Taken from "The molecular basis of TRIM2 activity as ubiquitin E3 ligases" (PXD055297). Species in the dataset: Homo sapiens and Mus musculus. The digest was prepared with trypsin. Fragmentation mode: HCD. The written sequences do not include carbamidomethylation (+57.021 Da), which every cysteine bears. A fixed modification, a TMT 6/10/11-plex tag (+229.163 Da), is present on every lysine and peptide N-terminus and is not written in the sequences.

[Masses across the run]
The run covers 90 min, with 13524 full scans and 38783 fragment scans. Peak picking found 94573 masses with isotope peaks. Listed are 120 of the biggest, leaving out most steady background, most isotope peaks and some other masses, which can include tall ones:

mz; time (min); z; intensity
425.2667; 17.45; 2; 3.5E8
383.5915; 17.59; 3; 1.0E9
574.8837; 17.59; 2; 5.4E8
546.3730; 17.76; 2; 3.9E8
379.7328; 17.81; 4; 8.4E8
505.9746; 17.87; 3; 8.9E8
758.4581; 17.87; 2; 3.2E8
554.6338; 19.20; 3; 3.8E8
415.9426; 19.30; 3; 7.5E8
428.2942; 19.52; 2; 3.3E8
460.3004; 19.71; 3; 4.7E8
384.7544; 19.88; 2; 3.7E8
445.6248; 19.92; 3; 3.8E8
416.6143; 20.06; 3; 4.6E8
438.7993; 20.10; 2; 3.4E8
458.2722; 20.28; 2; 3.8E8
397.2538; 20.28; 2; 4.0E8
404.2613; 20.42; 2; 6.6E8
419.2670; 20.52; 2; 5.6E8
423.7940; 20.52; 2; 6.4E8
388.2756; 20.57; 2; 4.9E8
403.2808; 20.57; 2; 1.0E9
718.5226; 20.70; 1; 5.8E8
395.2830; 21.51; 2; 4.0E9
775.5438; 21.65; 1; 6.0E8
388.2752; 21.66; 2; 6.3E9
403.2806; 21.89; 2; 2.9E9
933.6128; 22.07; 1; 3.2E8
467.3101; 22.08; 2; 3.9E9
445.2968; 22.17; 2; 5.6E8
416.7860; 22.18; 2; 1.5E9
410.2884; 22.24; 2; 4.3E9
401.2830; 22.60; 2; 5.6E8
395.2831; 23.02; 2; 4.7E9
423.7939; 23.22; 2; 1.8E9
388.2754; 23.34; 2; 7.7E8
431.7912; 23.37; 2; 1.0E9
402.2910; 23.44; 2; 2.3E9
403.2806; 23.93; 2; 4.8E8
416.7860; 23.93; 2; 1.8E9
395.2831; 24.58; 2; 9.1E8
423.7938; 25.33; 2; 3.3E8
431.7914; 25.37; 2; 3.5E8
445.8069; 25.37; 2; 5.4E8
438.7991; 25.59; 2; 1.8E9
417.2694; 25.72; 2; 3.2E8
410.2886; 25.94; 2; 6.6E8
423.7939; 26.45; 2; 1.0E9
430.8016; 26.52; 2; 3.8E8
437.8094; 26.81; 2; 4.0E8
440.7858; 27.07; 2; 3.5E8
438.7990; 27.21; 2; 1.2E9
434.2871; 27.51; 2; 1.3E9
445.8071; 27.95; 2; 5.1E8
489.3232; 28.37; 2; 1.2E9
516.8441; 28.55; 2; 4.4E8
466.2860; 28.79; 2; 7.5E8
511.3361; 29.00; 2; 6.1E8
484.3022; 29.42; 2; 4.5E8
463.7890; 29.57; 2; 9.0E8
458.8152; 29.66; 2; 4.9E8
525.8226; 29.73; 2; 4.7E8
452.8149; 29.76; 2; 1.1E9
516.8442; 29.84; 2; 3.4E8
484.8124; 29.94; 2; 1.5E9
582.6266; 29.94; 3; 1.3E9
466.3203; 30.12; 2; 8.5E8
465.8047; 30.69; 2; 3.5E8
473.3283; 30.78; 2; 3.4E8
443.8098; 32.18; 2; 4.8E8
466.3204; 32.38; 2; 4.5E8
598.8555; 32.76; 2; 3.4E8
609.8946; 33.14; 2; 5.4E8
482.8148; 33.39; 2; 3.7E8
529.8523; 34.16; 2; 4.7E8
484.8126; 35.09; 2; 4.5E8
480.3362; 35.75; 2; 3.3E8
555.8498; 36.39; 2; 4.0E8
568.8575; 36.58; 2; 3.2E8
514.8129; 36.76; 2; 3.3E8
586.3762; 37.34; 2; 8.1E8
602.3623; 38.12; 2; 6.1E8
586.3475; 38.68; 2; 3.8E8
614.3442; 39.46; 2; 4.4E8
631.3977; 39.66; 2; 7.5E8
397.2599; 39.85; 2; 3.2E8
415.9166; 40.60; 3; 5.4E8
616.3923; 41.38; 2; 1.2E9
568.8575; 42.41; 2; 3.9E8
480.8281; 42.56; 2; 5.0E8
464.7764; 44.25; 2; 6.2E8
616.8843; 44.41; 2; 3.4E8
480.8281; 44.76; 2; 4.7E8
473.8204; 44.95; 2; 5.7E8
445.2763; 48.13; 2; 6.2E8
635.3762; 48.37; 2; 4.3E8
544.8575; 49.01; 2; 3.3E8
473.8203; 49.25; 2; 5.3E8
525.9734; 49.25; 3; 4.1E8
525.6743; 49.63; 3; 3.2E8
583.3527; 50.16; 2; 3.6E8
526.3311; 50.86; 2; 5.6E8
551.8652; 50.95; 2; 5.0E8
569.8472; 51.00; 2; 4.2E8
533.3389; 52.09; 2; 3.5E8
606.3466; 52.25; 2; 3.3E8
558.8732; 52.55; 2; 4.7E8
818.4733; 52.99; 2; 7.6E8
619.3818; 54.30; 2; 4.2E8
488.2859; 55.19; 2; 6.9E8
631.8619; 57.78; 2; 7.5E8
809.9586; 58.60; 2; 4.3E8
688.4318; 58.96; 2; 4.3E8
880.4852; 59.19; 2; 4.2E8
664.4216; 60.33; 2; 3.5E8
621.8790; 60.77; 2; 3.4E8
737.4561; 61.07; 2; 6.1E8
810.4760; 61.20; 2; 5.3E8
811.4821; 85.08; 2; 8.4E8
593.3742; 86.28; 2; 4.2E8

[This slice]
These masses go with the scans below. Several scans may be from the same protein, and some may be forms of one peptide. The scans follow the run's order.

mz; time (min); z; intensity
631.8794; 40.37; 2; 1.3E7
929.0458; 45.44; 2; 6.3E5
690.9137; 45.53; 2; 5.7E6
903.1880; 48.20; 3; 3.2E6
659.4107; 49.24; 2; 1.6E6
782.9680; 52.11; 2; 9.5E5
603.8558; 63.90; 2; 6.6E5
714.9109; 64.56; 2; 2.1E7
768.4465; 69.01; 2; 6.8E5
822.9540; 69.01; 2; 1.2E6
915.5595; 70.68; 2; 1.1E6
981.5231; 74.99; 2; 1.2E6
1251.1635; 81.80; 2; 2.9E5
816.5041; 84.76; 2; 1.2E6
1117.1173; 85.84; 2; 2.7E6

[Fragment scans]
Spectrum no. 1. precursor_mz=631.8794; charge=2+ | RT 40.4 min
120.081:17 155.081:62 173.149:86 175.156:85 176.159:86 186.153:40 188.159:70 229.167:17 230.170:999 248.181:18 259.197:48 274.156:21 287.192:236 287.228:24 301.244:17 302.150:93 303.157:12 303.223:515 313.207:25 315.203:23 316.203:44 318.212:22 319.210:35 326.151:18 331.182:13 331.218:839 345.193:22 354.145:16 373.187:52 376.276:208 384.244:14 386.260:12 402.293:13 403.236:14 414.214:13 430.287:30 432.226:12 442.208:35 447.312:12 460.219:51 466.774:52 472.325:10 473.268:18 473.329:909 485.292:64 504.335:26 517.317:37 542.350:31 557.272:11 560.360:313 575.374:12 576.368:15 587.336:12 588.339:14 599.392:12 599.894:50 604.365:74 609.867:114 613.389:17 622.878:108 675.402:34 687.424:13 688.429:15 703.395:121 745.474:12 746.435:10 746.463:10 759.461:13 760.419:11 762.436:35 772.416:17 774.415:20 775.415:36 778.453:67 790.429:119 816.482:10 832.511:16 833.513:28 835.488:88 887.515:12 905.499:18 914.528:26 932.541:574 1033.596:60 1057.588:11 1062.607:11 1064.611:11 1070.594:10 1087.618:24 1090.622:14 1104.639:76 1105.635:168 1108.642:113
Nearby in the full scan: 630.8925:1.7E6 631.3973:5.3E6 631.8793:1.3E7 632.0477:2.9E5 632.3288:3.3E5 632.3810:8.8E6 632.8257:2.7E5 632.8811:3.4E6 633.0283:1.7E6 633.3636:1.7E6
Fragment ions:
  376.276 y1
  473.329 y2
  560.360 y3
  316.203 y4(2+)
  835.488 y6
  932.541 y7
  466.774 y7(2+)
  331.218 b1
  485.292 b3
  703.395 b5
  790.429 b6
  542.350 y3-18
  613.389 y4-18
  914.528 y7-18
  772.416 b6-18
  303.223 a1
  675.402 a5
  762.436 a6
  622.878 p-18(2+)
  155.081 internal-PG
  302.150 internal-PGF
  373.187 internal-PGFA
  460.219 internal-PGFAS
  557.272 internal-PGFASP
  120.081 imm(F)
  230.170 tag ion
Suggested sequence: TPGFASPK
Est. probability: 99%
From: Nuclear pore complex protein Nup153 (Nup153, E9Q3G8)

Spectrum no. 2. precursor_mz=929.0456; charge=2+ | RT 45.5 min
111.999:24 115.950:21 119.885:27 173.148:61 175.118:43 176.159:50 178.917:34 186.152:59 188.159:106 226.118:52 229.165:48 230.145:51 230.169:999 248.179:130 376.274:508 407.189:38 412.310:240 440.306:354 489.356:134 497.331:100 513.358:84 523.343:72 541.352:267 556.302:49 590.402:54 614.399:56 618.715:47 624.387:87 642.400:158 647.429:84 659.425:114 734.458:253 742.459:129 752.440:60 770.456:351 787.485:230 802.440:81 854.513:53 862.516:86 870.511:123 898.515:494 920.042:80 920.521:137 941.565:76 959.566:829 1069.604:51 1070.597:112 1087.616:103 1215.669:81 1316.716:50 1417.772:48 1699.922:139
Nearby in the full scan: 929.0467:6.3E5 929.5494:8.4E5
Fragment ions:
  376.274 y1
  489.356 y2
  590.402 y3
  647.429 y4
  734.458 y5
  862.516 y6
  959.566 y7
  1087.616 y8
  1215.669 y9
  1316.716 y10
  1417.772 y11
  440.306 b2
  541.352 b3
  642.400 b4
  770.456 b5
  898.515 b6
  941.565 y7-18
  1069.604 y8-18
  1070.597 y8-17
  523.343 b3-18
  624.387 b4-18
  752.440 b5-18
  412.310 a2
  513.358 a3
  742.459 a5
  920.042 p-18(2+)
  920.521 p-17(2+)
  226.118 internal-QP
  230.169 tag ion
Suggested sequence: PLTTQQPQSGTLK
Est. probability: 99%
From: Synapsin-2 (Syn2, Q64332)

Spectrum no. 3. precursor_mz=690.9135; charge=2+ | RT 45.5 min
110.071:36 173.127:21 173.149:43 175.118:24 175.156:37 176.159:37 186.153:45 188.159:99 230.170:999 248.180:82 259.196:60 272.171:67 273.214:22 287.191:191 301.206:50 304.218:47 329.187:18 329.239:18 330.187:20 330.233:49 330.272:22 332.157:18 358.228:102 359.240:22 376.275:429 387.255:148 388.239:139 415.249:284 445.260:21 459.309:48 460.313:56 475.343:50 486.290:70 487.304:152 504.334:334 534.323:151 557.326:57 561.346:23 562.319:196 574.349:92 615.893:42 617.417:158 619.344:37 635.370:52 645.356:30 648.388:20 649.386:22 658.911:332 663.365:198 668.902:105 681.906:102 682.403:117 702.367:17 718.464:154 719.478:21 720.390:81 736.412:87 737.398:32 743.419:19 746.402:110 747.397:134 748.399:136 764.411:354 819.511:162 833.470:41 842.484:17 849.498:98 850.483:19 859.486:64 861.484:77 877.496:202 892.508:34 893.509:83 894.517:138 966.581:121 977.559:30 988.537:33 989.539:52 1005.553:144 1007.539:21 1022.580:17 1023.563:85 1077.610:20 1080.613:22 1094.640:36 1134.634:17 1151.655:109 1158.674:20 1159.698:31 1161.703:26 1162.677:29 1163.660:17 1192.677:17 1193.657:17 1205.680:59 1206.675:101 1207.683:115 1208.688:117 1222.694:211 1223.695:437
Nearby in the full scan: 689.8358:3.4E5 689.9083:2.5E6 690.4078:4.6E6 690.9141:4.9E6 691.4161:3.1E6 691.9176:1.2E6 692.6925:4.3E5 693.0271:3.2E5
Fragment ions:
  376.275 y1
  504.334 y2
  617.417 y3
  718.464 y4
  819.511 y5
  966.581 y6
  1094.640 y7
  287.191 b1
  415.249 b2
  562.319 b3
  663.365 b4
  764.411 b5
  877.496 b6
  1005.553 b7
  487.304 y2-17
  1077.610 y7-17
  645.356 b4-18
  746.402 b5-18
  859.486 b6-18
  988.537 b7-17
  259.196 a1
  387.255 a2
  534.323 a3
  635.370 a4
  849.498 a6
  977.559 a7
  681.906 p-18(2+)
  682.403 p-17(2+)
  230.170 tag ion
Suggested sequence: GQFTTIQK
Est. probability: 99%
From: Mitochondrial ribonuclease P catalytic subunit (Prorp, Q8JZY4)

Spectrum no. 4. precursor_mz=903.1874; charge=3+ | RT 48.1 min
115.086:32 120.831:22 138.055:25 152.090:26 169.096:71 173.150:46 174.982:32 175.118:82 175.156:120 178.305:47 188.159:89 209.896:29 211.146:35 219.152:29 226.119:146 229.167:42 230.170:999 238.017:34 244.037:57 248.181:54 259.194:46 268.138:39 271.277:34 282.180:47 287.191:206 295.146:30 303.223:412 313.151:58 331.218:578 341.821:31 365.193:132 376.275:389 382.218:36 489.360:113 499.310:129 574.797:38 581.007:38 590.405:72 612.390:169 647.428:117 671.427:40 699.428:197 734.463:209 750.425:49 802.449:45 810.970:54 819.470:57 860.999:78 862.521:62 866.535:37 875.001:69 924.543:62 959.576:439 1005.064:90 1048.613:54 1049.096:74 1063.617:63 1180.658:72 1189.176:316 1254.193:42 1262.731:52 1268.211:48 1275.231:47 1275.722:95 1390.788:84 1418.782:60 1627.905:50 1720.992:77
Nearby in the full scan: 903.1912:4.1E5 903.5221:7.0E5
Relative to scan 2, the neutral mass is about 850.46 Da heavier. Recurring here: that scan's y1, y2, y3, y4, y5, y6 and y7.
Fragment ions:
  376.275 y1
  489.360 y2
  590.405 y3
  647.428 y4
  734.463 y5
  862.521 y6
  959.576 y7
  1627.905 y13
  1005.064 y16(2+)
  1189.176 y20(2+)
  331.218 b1
  499.310 b3
  612.390 b4
  699.428 b5
  924.543 b7
  810.970 b13(2+)
  875.001 b14(2+)
  287.191 y3-17(2+)
  1180.658 y20-17(2+)
  1063.617 b8-17
  802.449 b13-17(2+)
  303.223 a1
  671.427 a5
  169.096 internal-PA
  211.146 internal-PL
  226.119 internal-PQ
  282.180 internal-PAL
  313.151 internal-SPQ
  382.218 internal-PQR
  230.170 tag ion
Suggested sequence: TPALSPQRPLTTQQPQSGTLK
Est. probability: 99%
From: Synapsin-2 (Syn2, Q64332)

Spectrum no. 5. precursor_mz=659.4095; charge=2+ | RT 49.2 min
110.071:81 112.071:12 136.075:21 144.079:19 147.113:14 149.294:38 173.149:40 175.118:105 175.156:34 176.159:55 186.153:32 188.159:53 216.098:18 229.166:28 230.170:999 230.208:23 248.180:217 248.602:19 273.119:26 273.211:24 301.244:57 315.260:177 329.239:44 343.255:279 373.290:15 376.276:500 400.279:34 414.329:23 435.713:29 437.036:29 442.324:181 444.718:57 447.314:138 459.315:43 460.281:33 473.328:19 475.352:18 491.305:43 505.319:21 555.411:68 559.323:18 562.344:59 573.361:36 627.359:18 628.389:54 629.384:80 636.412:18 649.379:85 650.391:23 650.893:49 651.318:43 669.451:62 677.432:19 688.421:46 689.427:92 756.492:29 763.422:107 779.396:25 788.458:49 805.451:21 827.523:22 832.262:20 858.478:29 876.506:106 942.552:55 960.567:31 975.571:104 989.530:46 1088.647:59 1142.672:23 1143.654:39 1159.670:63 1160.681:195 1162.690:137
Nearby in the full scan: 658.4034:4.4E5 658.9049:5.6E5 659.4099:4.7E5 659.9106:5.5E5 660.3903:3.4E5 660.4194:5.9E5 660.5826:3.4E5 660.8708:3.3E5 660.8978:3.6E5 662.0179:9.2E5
Fragment ions:
  376.276 y1
  491.305 y2
  562.344 y3
  649.379 y4
  763.422 y5
  876.506 y6
  975.571 y7
  343.255 b1
  442.324 b2
  555.411 b3
  669.451 b4
  756.492 b5
  827.523 b6
  942.552 b7
  858.478 y6-18
  315.260 a1
  414.329 a2
  650.893 p-17(2+)
  273.119 internal-NSA
  230.170 tag ion
Suggested sequence: IVLNSADK
Est. probability: 99%
From: Kinesin-like protein KIF15 (Kif15, Q6P9L6)

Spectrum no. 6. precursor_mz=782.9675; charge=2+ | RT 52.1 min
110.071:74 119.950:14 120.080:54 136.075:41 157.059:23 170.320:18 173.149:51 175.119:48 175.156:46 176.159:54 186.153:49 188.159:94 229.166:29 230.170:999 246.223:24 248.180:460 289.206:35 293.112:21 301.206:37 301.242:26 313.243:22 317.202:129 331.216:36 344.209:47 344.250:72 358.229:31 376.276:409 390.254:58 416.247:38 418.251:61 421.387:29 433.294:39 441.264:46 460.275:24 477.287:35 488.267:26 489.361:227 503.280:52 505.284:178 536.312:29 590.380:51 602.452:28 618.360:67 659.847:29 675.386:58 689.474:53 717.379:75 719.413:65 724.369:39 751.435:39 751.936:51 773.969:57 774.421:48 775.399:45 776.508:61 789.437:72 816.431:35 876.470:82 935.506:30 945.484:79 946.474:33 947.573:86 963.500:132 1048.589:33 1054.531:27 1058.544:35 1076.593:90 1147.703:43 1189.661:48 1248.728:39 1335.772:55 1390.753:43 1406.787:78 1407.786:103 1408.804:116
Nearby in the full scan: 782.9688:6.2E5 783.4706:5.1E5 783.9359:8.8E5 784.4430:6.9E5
Fragment ions:
  376.276 y1
  489.361 y2
  602.452 y3
  689.474 y4
  776.508 y5
  947.573 y7
  1147.703 y9
  1248.728 y10
  317.202 b1
  418.251 b2
  505.284 b3
  618.360 b4
  675.386 b5
  789.437 b6
  876.470 b7
  963.500 b8
  1076.593 b9
  1189.661 b10
  945.484 b8-18
  946.474 b8-17
  289.206 a1
  390.254 a2
  477.287 a3
  935.506 a8
  1048.589 a9
  773.969 p-18(2+)
  230.170 tag ion
Suggested sequence: STSLGNSSILK
Est. probability: 99%
From: Nuclear pore complex protein Nup153 (Nup153, E9Q3G8)

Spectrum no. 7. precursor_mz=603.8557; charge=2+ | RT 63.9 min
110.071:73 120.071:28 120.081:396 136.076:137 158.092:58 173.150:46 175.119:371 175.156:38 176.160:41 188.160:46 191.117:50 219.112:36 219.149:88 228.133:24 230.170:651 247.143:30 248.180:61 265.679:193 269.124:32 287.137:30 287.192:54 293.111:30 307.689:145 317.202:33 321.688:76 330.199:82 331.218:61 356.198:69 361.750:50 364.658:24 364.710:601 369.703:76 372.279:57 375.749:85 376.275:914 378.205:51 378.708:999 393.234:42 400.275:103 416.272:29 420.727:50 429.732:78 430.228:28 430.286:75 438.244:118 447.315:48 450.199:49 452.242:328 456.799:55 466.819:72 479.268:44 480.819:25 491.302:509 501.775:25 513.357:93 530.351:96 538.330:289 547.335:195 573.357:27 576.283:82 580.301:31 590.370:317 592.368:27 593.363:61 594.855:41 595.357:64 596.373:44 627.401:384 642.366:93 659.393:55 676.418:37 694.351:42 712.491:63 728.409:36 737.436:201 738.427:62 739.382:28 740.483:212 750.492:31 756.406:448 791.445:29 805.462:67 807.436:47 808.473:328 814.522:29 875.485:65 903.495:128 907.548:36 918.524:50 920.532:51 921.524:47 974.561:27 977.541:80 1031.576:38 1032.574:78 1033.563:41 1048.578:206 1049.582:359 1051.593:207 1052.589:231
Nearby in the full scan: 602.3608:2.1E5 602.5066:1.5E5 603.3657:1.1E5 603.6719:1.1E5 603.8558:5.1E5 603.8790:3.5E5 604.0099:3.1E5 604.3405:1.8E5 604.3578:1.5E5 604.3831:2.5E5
Fragment ions:
  175.119 y1
  580.301 y4
  694.351 y5
  807.436 y6
  920.532 y7
  287.192 b1
  400.275 b2
  513.357 b3
  627.401 b4
  740.483 b5
  158.092 y1-17
  287.137 y2-17
  450.199 y3-17
  903.495 y7-17
  452.242 y7-17(2+)
  372.279 a2
  712.491 a5
  594.855 p-18(2+)
  136.076 imm(Y)
  230.170 tag ion
Suggested sequence: GLLNLYER
Est. probability: 99%
From: Lanosterol synthase (Lss, Q8BLN5)

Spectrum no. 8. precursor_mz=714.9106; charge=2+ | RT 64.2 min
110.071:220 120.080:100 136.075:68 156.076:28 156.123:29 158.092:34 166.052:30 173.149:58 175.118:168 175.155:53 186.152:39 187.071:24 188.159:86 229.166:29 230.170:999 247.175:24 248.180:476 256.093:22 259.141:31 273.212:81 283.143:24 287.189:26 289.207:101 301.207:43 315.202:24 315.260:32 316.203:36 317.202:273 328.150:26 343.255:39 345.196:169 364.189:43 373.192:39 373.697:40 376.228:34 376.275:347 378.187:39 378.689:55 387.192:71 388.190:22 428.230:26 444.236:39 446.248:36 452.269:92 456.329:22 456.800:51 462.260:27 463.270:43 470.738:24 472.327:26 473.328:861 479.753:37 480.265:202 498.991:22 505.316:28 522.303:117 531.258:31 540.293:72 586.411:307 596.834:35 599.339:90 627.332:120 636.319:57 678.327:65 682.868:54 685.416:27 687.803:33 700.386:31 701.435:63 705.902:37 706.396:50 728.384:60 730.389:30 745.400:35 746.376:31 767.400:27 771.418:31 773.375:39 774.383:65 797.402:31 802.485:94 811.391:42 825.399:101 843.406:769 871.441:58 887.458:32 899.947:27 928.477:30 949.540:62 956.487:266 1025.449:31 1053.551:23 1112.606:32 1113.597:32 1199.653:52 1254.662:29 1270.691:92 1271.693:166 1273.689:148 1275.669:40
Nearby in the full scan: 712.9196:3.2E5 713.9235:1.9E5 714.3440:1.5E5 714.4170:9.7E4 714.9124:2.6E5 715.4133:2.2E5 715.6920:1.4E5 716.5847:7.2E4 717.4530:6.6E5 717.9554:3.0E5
Fragment ions:
  376.275 y1
  473.328 y2
  586.411 y3
  701.435 y4
  802.485 y5
  1112.606 y7
  317.202 b1
  480.265 b2
  627.332 b3
  728.384 b4
  843.406 b5
  956.487 b6
  1053.551 b7
  825.399 b5-18
  289.207 a1
  452.269 a2
  599.339 a3
  700.386 a4
  705.902 p-18(2+)
  706.396 p-17(2+)
  120.080 imm(F)
  136.075 imm(Y)
  230.170 tag ion
Suggested sequence: SYFTDLPK
Est. probability: 99%
From: Lanosterol synthase (Lss, Q8BLN5)

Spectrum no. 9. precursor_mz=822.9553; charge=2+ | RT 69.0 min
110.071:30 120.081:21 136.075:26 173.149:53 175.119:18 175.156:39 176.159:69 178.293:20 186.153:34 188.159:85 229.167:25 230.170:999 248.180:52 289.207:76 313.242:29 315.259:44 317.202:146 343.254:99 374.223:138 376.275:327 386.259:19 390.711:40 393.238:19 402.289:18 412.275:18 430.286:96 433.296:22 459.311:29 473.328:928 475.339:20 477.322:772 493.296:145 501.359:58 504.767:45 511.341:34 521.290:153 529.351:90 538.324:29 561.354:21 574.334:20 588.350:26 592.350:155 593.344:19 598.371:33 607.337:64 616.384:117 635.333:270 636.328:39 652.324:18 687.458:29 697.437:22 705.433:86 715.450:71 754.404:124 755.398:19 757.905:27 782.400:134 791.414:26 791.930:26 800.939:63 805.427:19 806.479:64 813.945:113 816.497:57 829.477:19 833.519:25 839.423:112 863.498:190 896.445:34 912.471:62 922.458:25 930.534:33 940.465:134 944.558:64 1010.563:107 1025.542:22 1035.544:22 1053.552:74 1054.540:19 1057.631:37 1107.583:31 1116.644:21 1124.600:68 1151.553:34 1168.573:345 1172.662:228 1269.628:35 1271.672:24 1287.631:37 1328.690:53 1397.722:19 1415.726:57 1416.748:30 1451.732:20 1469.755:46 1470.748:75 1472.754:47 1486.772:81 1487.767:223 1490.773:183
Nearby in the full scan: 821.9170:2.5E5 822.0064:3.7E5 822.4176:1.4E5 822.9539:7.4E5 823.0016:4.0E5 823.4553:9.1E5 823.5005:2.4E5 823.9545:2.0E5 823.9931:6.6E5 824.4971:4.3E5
Fragment ions:
  376.275 y1
  477.322 y2
  592.350 y3
  705.433 y4
  806.479 y5
  863.498 y6
  1010.563 y7
  1124.600 y8
  1271.672 y9
  1328.690 y10
  317.202 b1
  374.223 b2
  521.290 b3
  635.333 b4
  782.400 b5
  839.423 b6
  940.465 b7
  1053.552 b8
  1168.573 b9
  1269.628 b10
  459.311 y2-18
  574.334 y3-18
  1107.583 y8-17
  922.458 b7-18
  1035.544 b8-18
  1151.553 b9-17
  289.207 a1
  493.296 a3
  607.337 a4
  754.404 a5
  912.471 a7
  813.945 p-18(2+)
  120.081 imm(F)
  230.170 tag ion
Suggested sequence: SGFNFGTLDTK
Est. probability: 99%
From: Nuclear pore complex protein Nup153 (Nup153, E9Q3G8)
Probable co-eluting peptide: LSVSVTQLDPK (2+), giving b2 430.286, y2 473.328, b3 529.351, y3 588.350, b4 616.384, b5 715.450, b6 816.497, b7 944.558, y8 1116.644, b9 1172.662

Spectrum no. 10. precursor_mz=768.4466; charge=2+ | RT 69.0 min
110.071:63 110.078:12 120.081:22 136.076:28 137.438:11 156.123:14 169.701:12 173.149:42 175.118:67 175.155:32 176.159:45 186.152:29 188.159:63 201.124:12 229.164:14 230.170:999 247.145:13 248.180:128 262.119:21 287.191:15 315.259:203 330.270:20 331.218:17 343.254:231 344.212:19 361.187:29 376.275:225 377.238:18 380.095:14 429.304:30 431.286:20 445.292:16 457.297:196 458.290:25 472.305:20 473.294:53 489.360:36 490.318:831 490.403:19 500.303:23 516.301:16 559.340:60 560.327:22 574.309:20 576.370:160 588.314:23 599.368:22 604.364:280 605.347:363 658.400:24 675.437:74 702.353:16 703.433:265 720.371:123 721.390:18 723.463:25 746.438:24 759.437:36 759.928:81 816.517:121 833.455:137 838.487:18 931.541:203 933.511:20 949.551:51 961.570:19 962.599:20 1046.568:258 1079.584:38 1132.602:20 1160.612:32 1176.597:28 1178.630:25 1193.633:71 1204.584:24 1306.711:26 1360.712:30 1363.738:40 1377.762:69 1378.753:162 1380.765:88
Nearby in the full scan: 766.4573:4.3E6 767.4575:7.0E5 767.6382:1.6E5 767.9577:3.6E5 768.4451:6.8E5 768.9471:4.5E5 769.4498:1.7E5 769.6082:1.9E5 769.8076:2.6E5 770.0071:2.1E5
Fragment ions:
  376.275 y1
  490.318 y2
  605.347 y3
  720.371 y4
  833.455 y5
  1079.584 y7
  1193.633 y8
  343.254 b1
  457.297 b2
  604.364 b3
  703.433 b4
  816.517 b5
  931.541 b6
  1046.568 b7
  1160.612 b8
  472.305 y2-18
  473.294 y2-17
  588.314 y3-17
  1176.597 y8-17
  315.259 a1
  429.304 a2
  576.370 a3
  675.437 a4
  759.437 p-18(2+)
  759.928 p-17(2+)
  247.145 internal-FV
  262.119 internal-NF
  361.187 internal-NFV
  120.081 imm(F)
  230.170 tag ion
Suggested sequence: INFVIDN(+0.98)NK
Est. probability: 99%
From: Cold shock domain-containing protein E1 (Csde1, Q91W50)

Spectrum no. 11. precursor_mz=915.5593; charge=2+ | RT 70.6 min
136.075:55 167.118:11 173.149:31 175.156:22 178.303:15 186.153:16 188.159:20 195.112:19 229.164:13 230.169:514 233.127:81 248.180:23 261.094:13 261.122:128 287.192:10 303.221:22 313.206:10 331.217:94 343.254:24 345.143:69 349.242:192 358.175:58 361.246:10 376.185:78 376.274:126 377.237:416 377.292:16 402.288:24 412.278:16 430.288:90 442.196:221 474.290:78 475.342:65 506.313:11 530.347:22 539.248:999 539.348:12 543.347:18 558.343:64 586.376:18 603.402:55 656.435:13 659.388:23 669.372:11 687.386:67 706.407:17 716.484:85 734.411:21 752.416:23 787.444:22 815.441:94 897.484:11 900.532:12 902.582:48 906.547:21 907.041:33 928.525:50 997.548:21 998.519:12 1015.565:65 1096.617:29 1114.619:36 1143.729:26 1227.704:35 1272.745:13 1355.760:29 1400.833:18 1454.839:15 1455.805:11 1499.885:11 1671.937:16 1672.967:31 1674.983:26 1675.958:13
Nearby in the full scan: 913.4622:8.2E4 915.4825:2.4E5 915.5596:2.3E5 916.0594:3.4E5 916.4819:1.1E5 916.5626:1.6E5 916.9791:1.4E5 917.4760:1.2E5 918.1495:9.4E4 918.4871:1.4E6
Fragment ions:
  376.274 y1
  475.342 y2
  603.402 y3
  716.484 y4
  902.582 y6
  1143.729 y8
  1400.833 y10
  1499.885 y11
  331.217 b1
  430.288 b2
  558.343 b3
  687.386 b4
  815.441 b5
  928.525 b6
  1015.565 b7
  1114.619 b8
  1227.704 b9
  1355.760 b10
  1454.839 b11
  586.376 y3-17
  412.278 b2-18
  669.372 b4-18
  997.548 b7-18
  998.519 b7-17
  1096.617 b8-18
  303.221 a1
  402.288 a2
  530.347 a3
  659.388 a4
  787.444 a5
  900.532 a6
  906.547 p-18(2+)
  907.041 p-17(2+)
  230.169 tag ion
Suggested sequence: TVQEQLSVLQVK
Est. probability: 99%
From: Kinesin-like protein KIF15 (Kif15, Q6P9L6)

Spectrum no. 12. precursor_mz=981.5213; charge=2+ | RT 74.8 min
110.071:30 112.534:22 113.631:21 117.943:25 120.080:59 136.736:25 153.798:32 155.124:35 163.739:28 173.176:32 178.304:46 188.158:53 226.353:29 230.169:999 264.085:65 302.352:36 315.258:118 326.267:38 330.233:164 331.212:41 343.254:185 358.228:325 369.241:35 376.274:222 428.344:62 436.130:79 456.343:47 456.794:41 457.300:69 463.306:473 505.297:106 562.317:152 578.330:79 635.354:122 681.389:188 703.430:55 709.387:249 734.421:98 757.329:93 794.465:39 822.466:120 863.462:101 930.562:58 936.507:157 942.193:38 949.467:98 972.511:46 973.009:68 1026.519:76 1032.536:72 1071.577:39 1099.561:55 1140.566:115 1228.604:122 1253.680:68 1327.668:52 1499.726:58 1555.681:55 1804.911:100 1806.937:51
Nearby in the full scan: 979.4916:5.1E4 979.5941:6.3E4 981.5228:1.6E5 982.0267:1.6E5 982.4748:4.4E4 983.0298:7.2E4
Fragment ions:
  376.274 y1
  463.306 y2
  578.330 y3
  635.354 y4
  734.421 y5
  863.462 y6
  1026.519 y7
  1140.566 y8
  358.228 b1
  505.297 b2
  562.317 b3
  709.387 b4
  822.466 b5
  936.507 b6
  1099.561 b7
  1228.604 b8
  1327.668 b9
  1499.726 b11
  330.233 a1
  681.389 a4
  1071.577 a7
  972.511 p-18(2+)
  973.009 p-17(2+)
  120.080 imm(F)
  230.169 tag ion
Suggested sequence: QFGFINYEVGDSK
Est. probability: 99%
From: Cold shock domain-containing protein E1 (Csde1, Q91W50)

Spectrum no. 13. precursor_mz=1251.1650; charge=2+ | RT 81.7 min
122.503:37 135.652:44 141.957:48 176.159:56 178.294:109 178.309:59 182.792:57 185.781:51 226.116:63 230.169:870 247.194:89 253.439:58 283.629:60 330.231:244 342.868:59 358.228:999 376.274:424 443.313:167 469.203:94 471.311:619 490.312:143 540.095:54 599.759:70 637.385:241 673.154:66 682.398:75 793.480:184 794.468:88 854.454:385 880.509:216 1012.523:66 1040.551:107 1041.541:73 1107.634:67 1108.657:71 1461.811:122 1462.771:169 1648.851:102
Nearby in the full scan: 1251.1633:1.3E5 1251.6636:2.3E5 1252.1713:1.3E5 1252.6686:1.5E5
Fragment ions:
  376.274 y1
  490.312 y2
  637.385 y3
  793.480 y5
  880.509 y6
  1107.634 y8
  358.228 b1
  471.311 b2
  682.398 b4
  854.454 b6
  330.231 a1
  443.313 a2
  226.116 internal-PQ
  469.203 internal-PQEN
  230.169 tag ion
Suggested sequence: QLPNGDWPQENISGVFNK
Est. probability: 99%
From: Lanosterol synthase (Lss, Q8BLN5)

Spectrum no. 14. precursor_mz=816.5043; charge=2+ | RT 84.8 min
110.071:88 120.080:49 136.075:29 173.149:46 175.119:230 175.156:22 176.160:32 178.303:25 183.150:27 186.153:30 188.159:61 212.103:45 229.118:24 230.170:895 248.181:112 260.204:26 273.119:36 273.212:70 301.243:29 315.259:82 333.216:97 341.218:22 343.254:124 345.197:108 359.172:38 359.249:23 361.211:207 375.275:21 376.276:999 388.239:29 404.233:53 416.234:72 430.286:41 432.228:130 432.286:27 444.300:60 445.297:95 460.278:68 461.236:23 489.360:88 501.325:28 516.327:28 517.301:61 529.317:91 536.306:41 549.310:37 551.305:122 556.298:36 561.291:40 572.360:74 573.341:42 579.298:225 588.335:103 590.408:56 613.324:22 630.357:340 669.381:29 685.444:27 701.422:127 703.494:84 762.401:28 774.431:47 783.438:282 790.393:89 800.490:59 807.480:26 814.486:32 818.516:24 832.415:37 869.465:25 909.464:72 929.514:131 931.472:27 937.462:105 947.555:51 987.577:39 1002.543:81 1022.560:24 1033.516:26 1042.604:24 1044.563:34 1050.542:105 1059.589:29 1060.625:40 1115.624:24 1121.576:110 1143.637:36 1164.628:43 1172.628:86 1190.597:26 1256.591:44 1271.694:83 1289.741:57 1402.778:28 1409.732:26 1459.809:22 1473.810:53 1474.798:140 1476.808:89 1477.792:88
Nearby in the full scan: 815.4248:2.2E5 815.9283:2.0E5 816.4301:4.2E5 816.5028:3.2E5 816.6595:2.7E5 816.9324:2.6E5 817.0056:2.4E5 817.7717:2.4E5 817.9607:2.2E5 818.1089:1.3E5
Fragment ions:
  376.276 y1
  489.360 y2
  590.408 y3
  703.494 y4
  818.516 y5
  947.555 y6
  1289.741 y9
  343.254 b1
  444.300 b2
  572.360 b3
  685.444 b4
  814.486 b5
  929.514 b6
  1042.604 b7
  1143.637 b8
  359.249 y1-17
  315.259 a1
  230.170 tag ion
Suggested sequence: ITQLEDLTLK
Est. probability: 99%
From: Kinesin-like protein KIF15 (Kif15, Q6P9L6)

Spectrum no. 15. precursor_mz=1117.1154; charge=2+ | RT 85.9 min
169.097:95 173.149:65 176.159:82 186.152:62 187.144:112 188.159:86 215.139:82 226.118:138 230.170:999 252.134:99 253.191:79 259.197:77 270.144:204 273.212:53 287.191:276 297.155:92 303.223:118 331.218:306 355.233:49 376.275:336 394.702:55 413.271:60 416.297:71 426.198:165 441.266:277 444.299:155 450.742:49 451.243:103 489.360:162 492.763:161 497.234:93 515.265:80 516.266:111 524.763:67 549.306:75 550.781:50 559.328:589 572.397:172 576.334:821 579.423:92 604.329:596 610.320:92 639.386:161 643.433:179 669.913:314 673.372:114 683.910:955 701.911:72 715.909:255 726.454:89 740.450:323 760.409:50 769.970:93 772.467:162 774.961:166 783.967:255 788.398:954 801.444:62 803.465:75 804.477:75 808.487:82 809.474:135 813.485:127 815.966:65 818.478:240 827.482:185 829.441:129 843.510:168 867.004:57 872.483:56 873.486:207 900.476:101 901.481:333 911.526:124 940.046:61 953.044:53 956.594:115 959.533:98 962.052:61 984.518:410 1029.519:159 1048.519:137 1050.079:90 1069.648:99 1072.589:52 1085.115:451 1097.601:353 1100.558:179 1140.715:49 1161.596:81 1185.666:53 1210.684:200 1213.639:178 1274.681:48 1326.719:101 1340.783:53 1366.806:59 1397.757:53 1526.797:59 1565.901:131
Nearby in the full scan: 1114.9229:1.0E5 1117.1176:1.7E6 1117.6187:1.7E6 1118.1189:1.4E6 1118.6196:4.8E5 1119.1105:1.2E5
Fragment ions:
  376.275 y1
  489.360 y2
  287.191 b1
  441.266 b3
  604.329 b4
  829.441 b6
  900.476 b7
  1029.519 b8
  1100.558 b9
  1213.639 b10
  1326.719 b11
  1397.757 b12
  1526.797 b13
  572.397 y3-64
  643.433 y4-64
  843.510 y6-64
  956.594 y7-64
  1140.715 y9-64
  1565.901 y13-64
  259.197 a1
  413.271 a3
  576.334 a4
  801.444 a6
  872.483 a7
  1085.115 p-64(2+)
  230.170 tag ion
Suggested sequence: GPGYPQAEALLAEAM(+15.99)LK
Est. probability: 99%
From: Endophilin-A1 (Sh3gl2, Q62420)

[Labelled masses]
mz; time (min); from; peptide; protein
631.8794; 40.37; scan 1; TPGFASPK; Nup153
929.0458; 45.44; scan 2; PLTTQQPQSGTLK; Syn2
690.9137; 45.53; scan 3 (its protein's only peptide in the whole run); GQFTTIQK; Prorp (rests on one peptide)
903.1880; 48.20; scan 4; TPALSPQRPLTTQQPQSGTLK; Syn2
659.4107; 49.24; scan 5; IVLNSADK; Kif15
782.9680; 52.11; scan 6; STSLGNSSILK; Nup153
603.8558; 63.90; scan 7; GLLNLYER; Lss
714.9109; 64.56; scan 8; SYFTDLPK; Lss
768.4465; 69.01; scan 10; INFVIDN(+0.98)NK; Csde1
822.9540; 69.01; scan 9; SGFNFGTLDTK; Nup153
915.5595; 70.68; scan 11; TVQEQLSVLQVK; Kif15
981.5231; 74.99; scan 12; QFGFINYEVGDSK; Csde1
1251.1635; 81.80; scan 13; QLPNGDWPQENISGVFNK; Lss
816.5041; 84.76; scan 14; ITQLEDLTLK; Kif15
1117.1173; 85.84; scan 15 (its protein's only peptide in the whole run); GPGYPQAEALLAEAM(+15.99)LK; Sh3gl2 (rests on one peptide)

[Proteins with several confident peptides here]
- Scans 1, 6 and 9: 3 peptides of Nuclear pore complex protein Nup153 (Nup153, E9Q3G8). These scans cover residues 241-251, 610-617 and 1035-1045 of its 1462 residues.
- Scans 2 and 4: 2 peptides of Synapsin-2 (Syn2, Q64332). These scans cover residues 422-442 of its 586 residues.
- Scans 5, 11 and 14: 3 peptides of Kinesin-like protein KIF15 (Kif15, Q6P9L6). These scans cover residues 439-448, 721-732 and 805-812 of its 1387 residues.
- Scans 7, 8 and 13: 3 peptides of Lanosterol synthase (Lss, Q8BLN5). These scans cover residues 63-70, 299-306 and 682-699 of its 733 residues.
- Scans 10 and 12: 2 peptides of Cold shock domain-containing protein E1 (Csde1, Q91W50). These scans cover residues 158-166 and 684-696 of its 798 residues.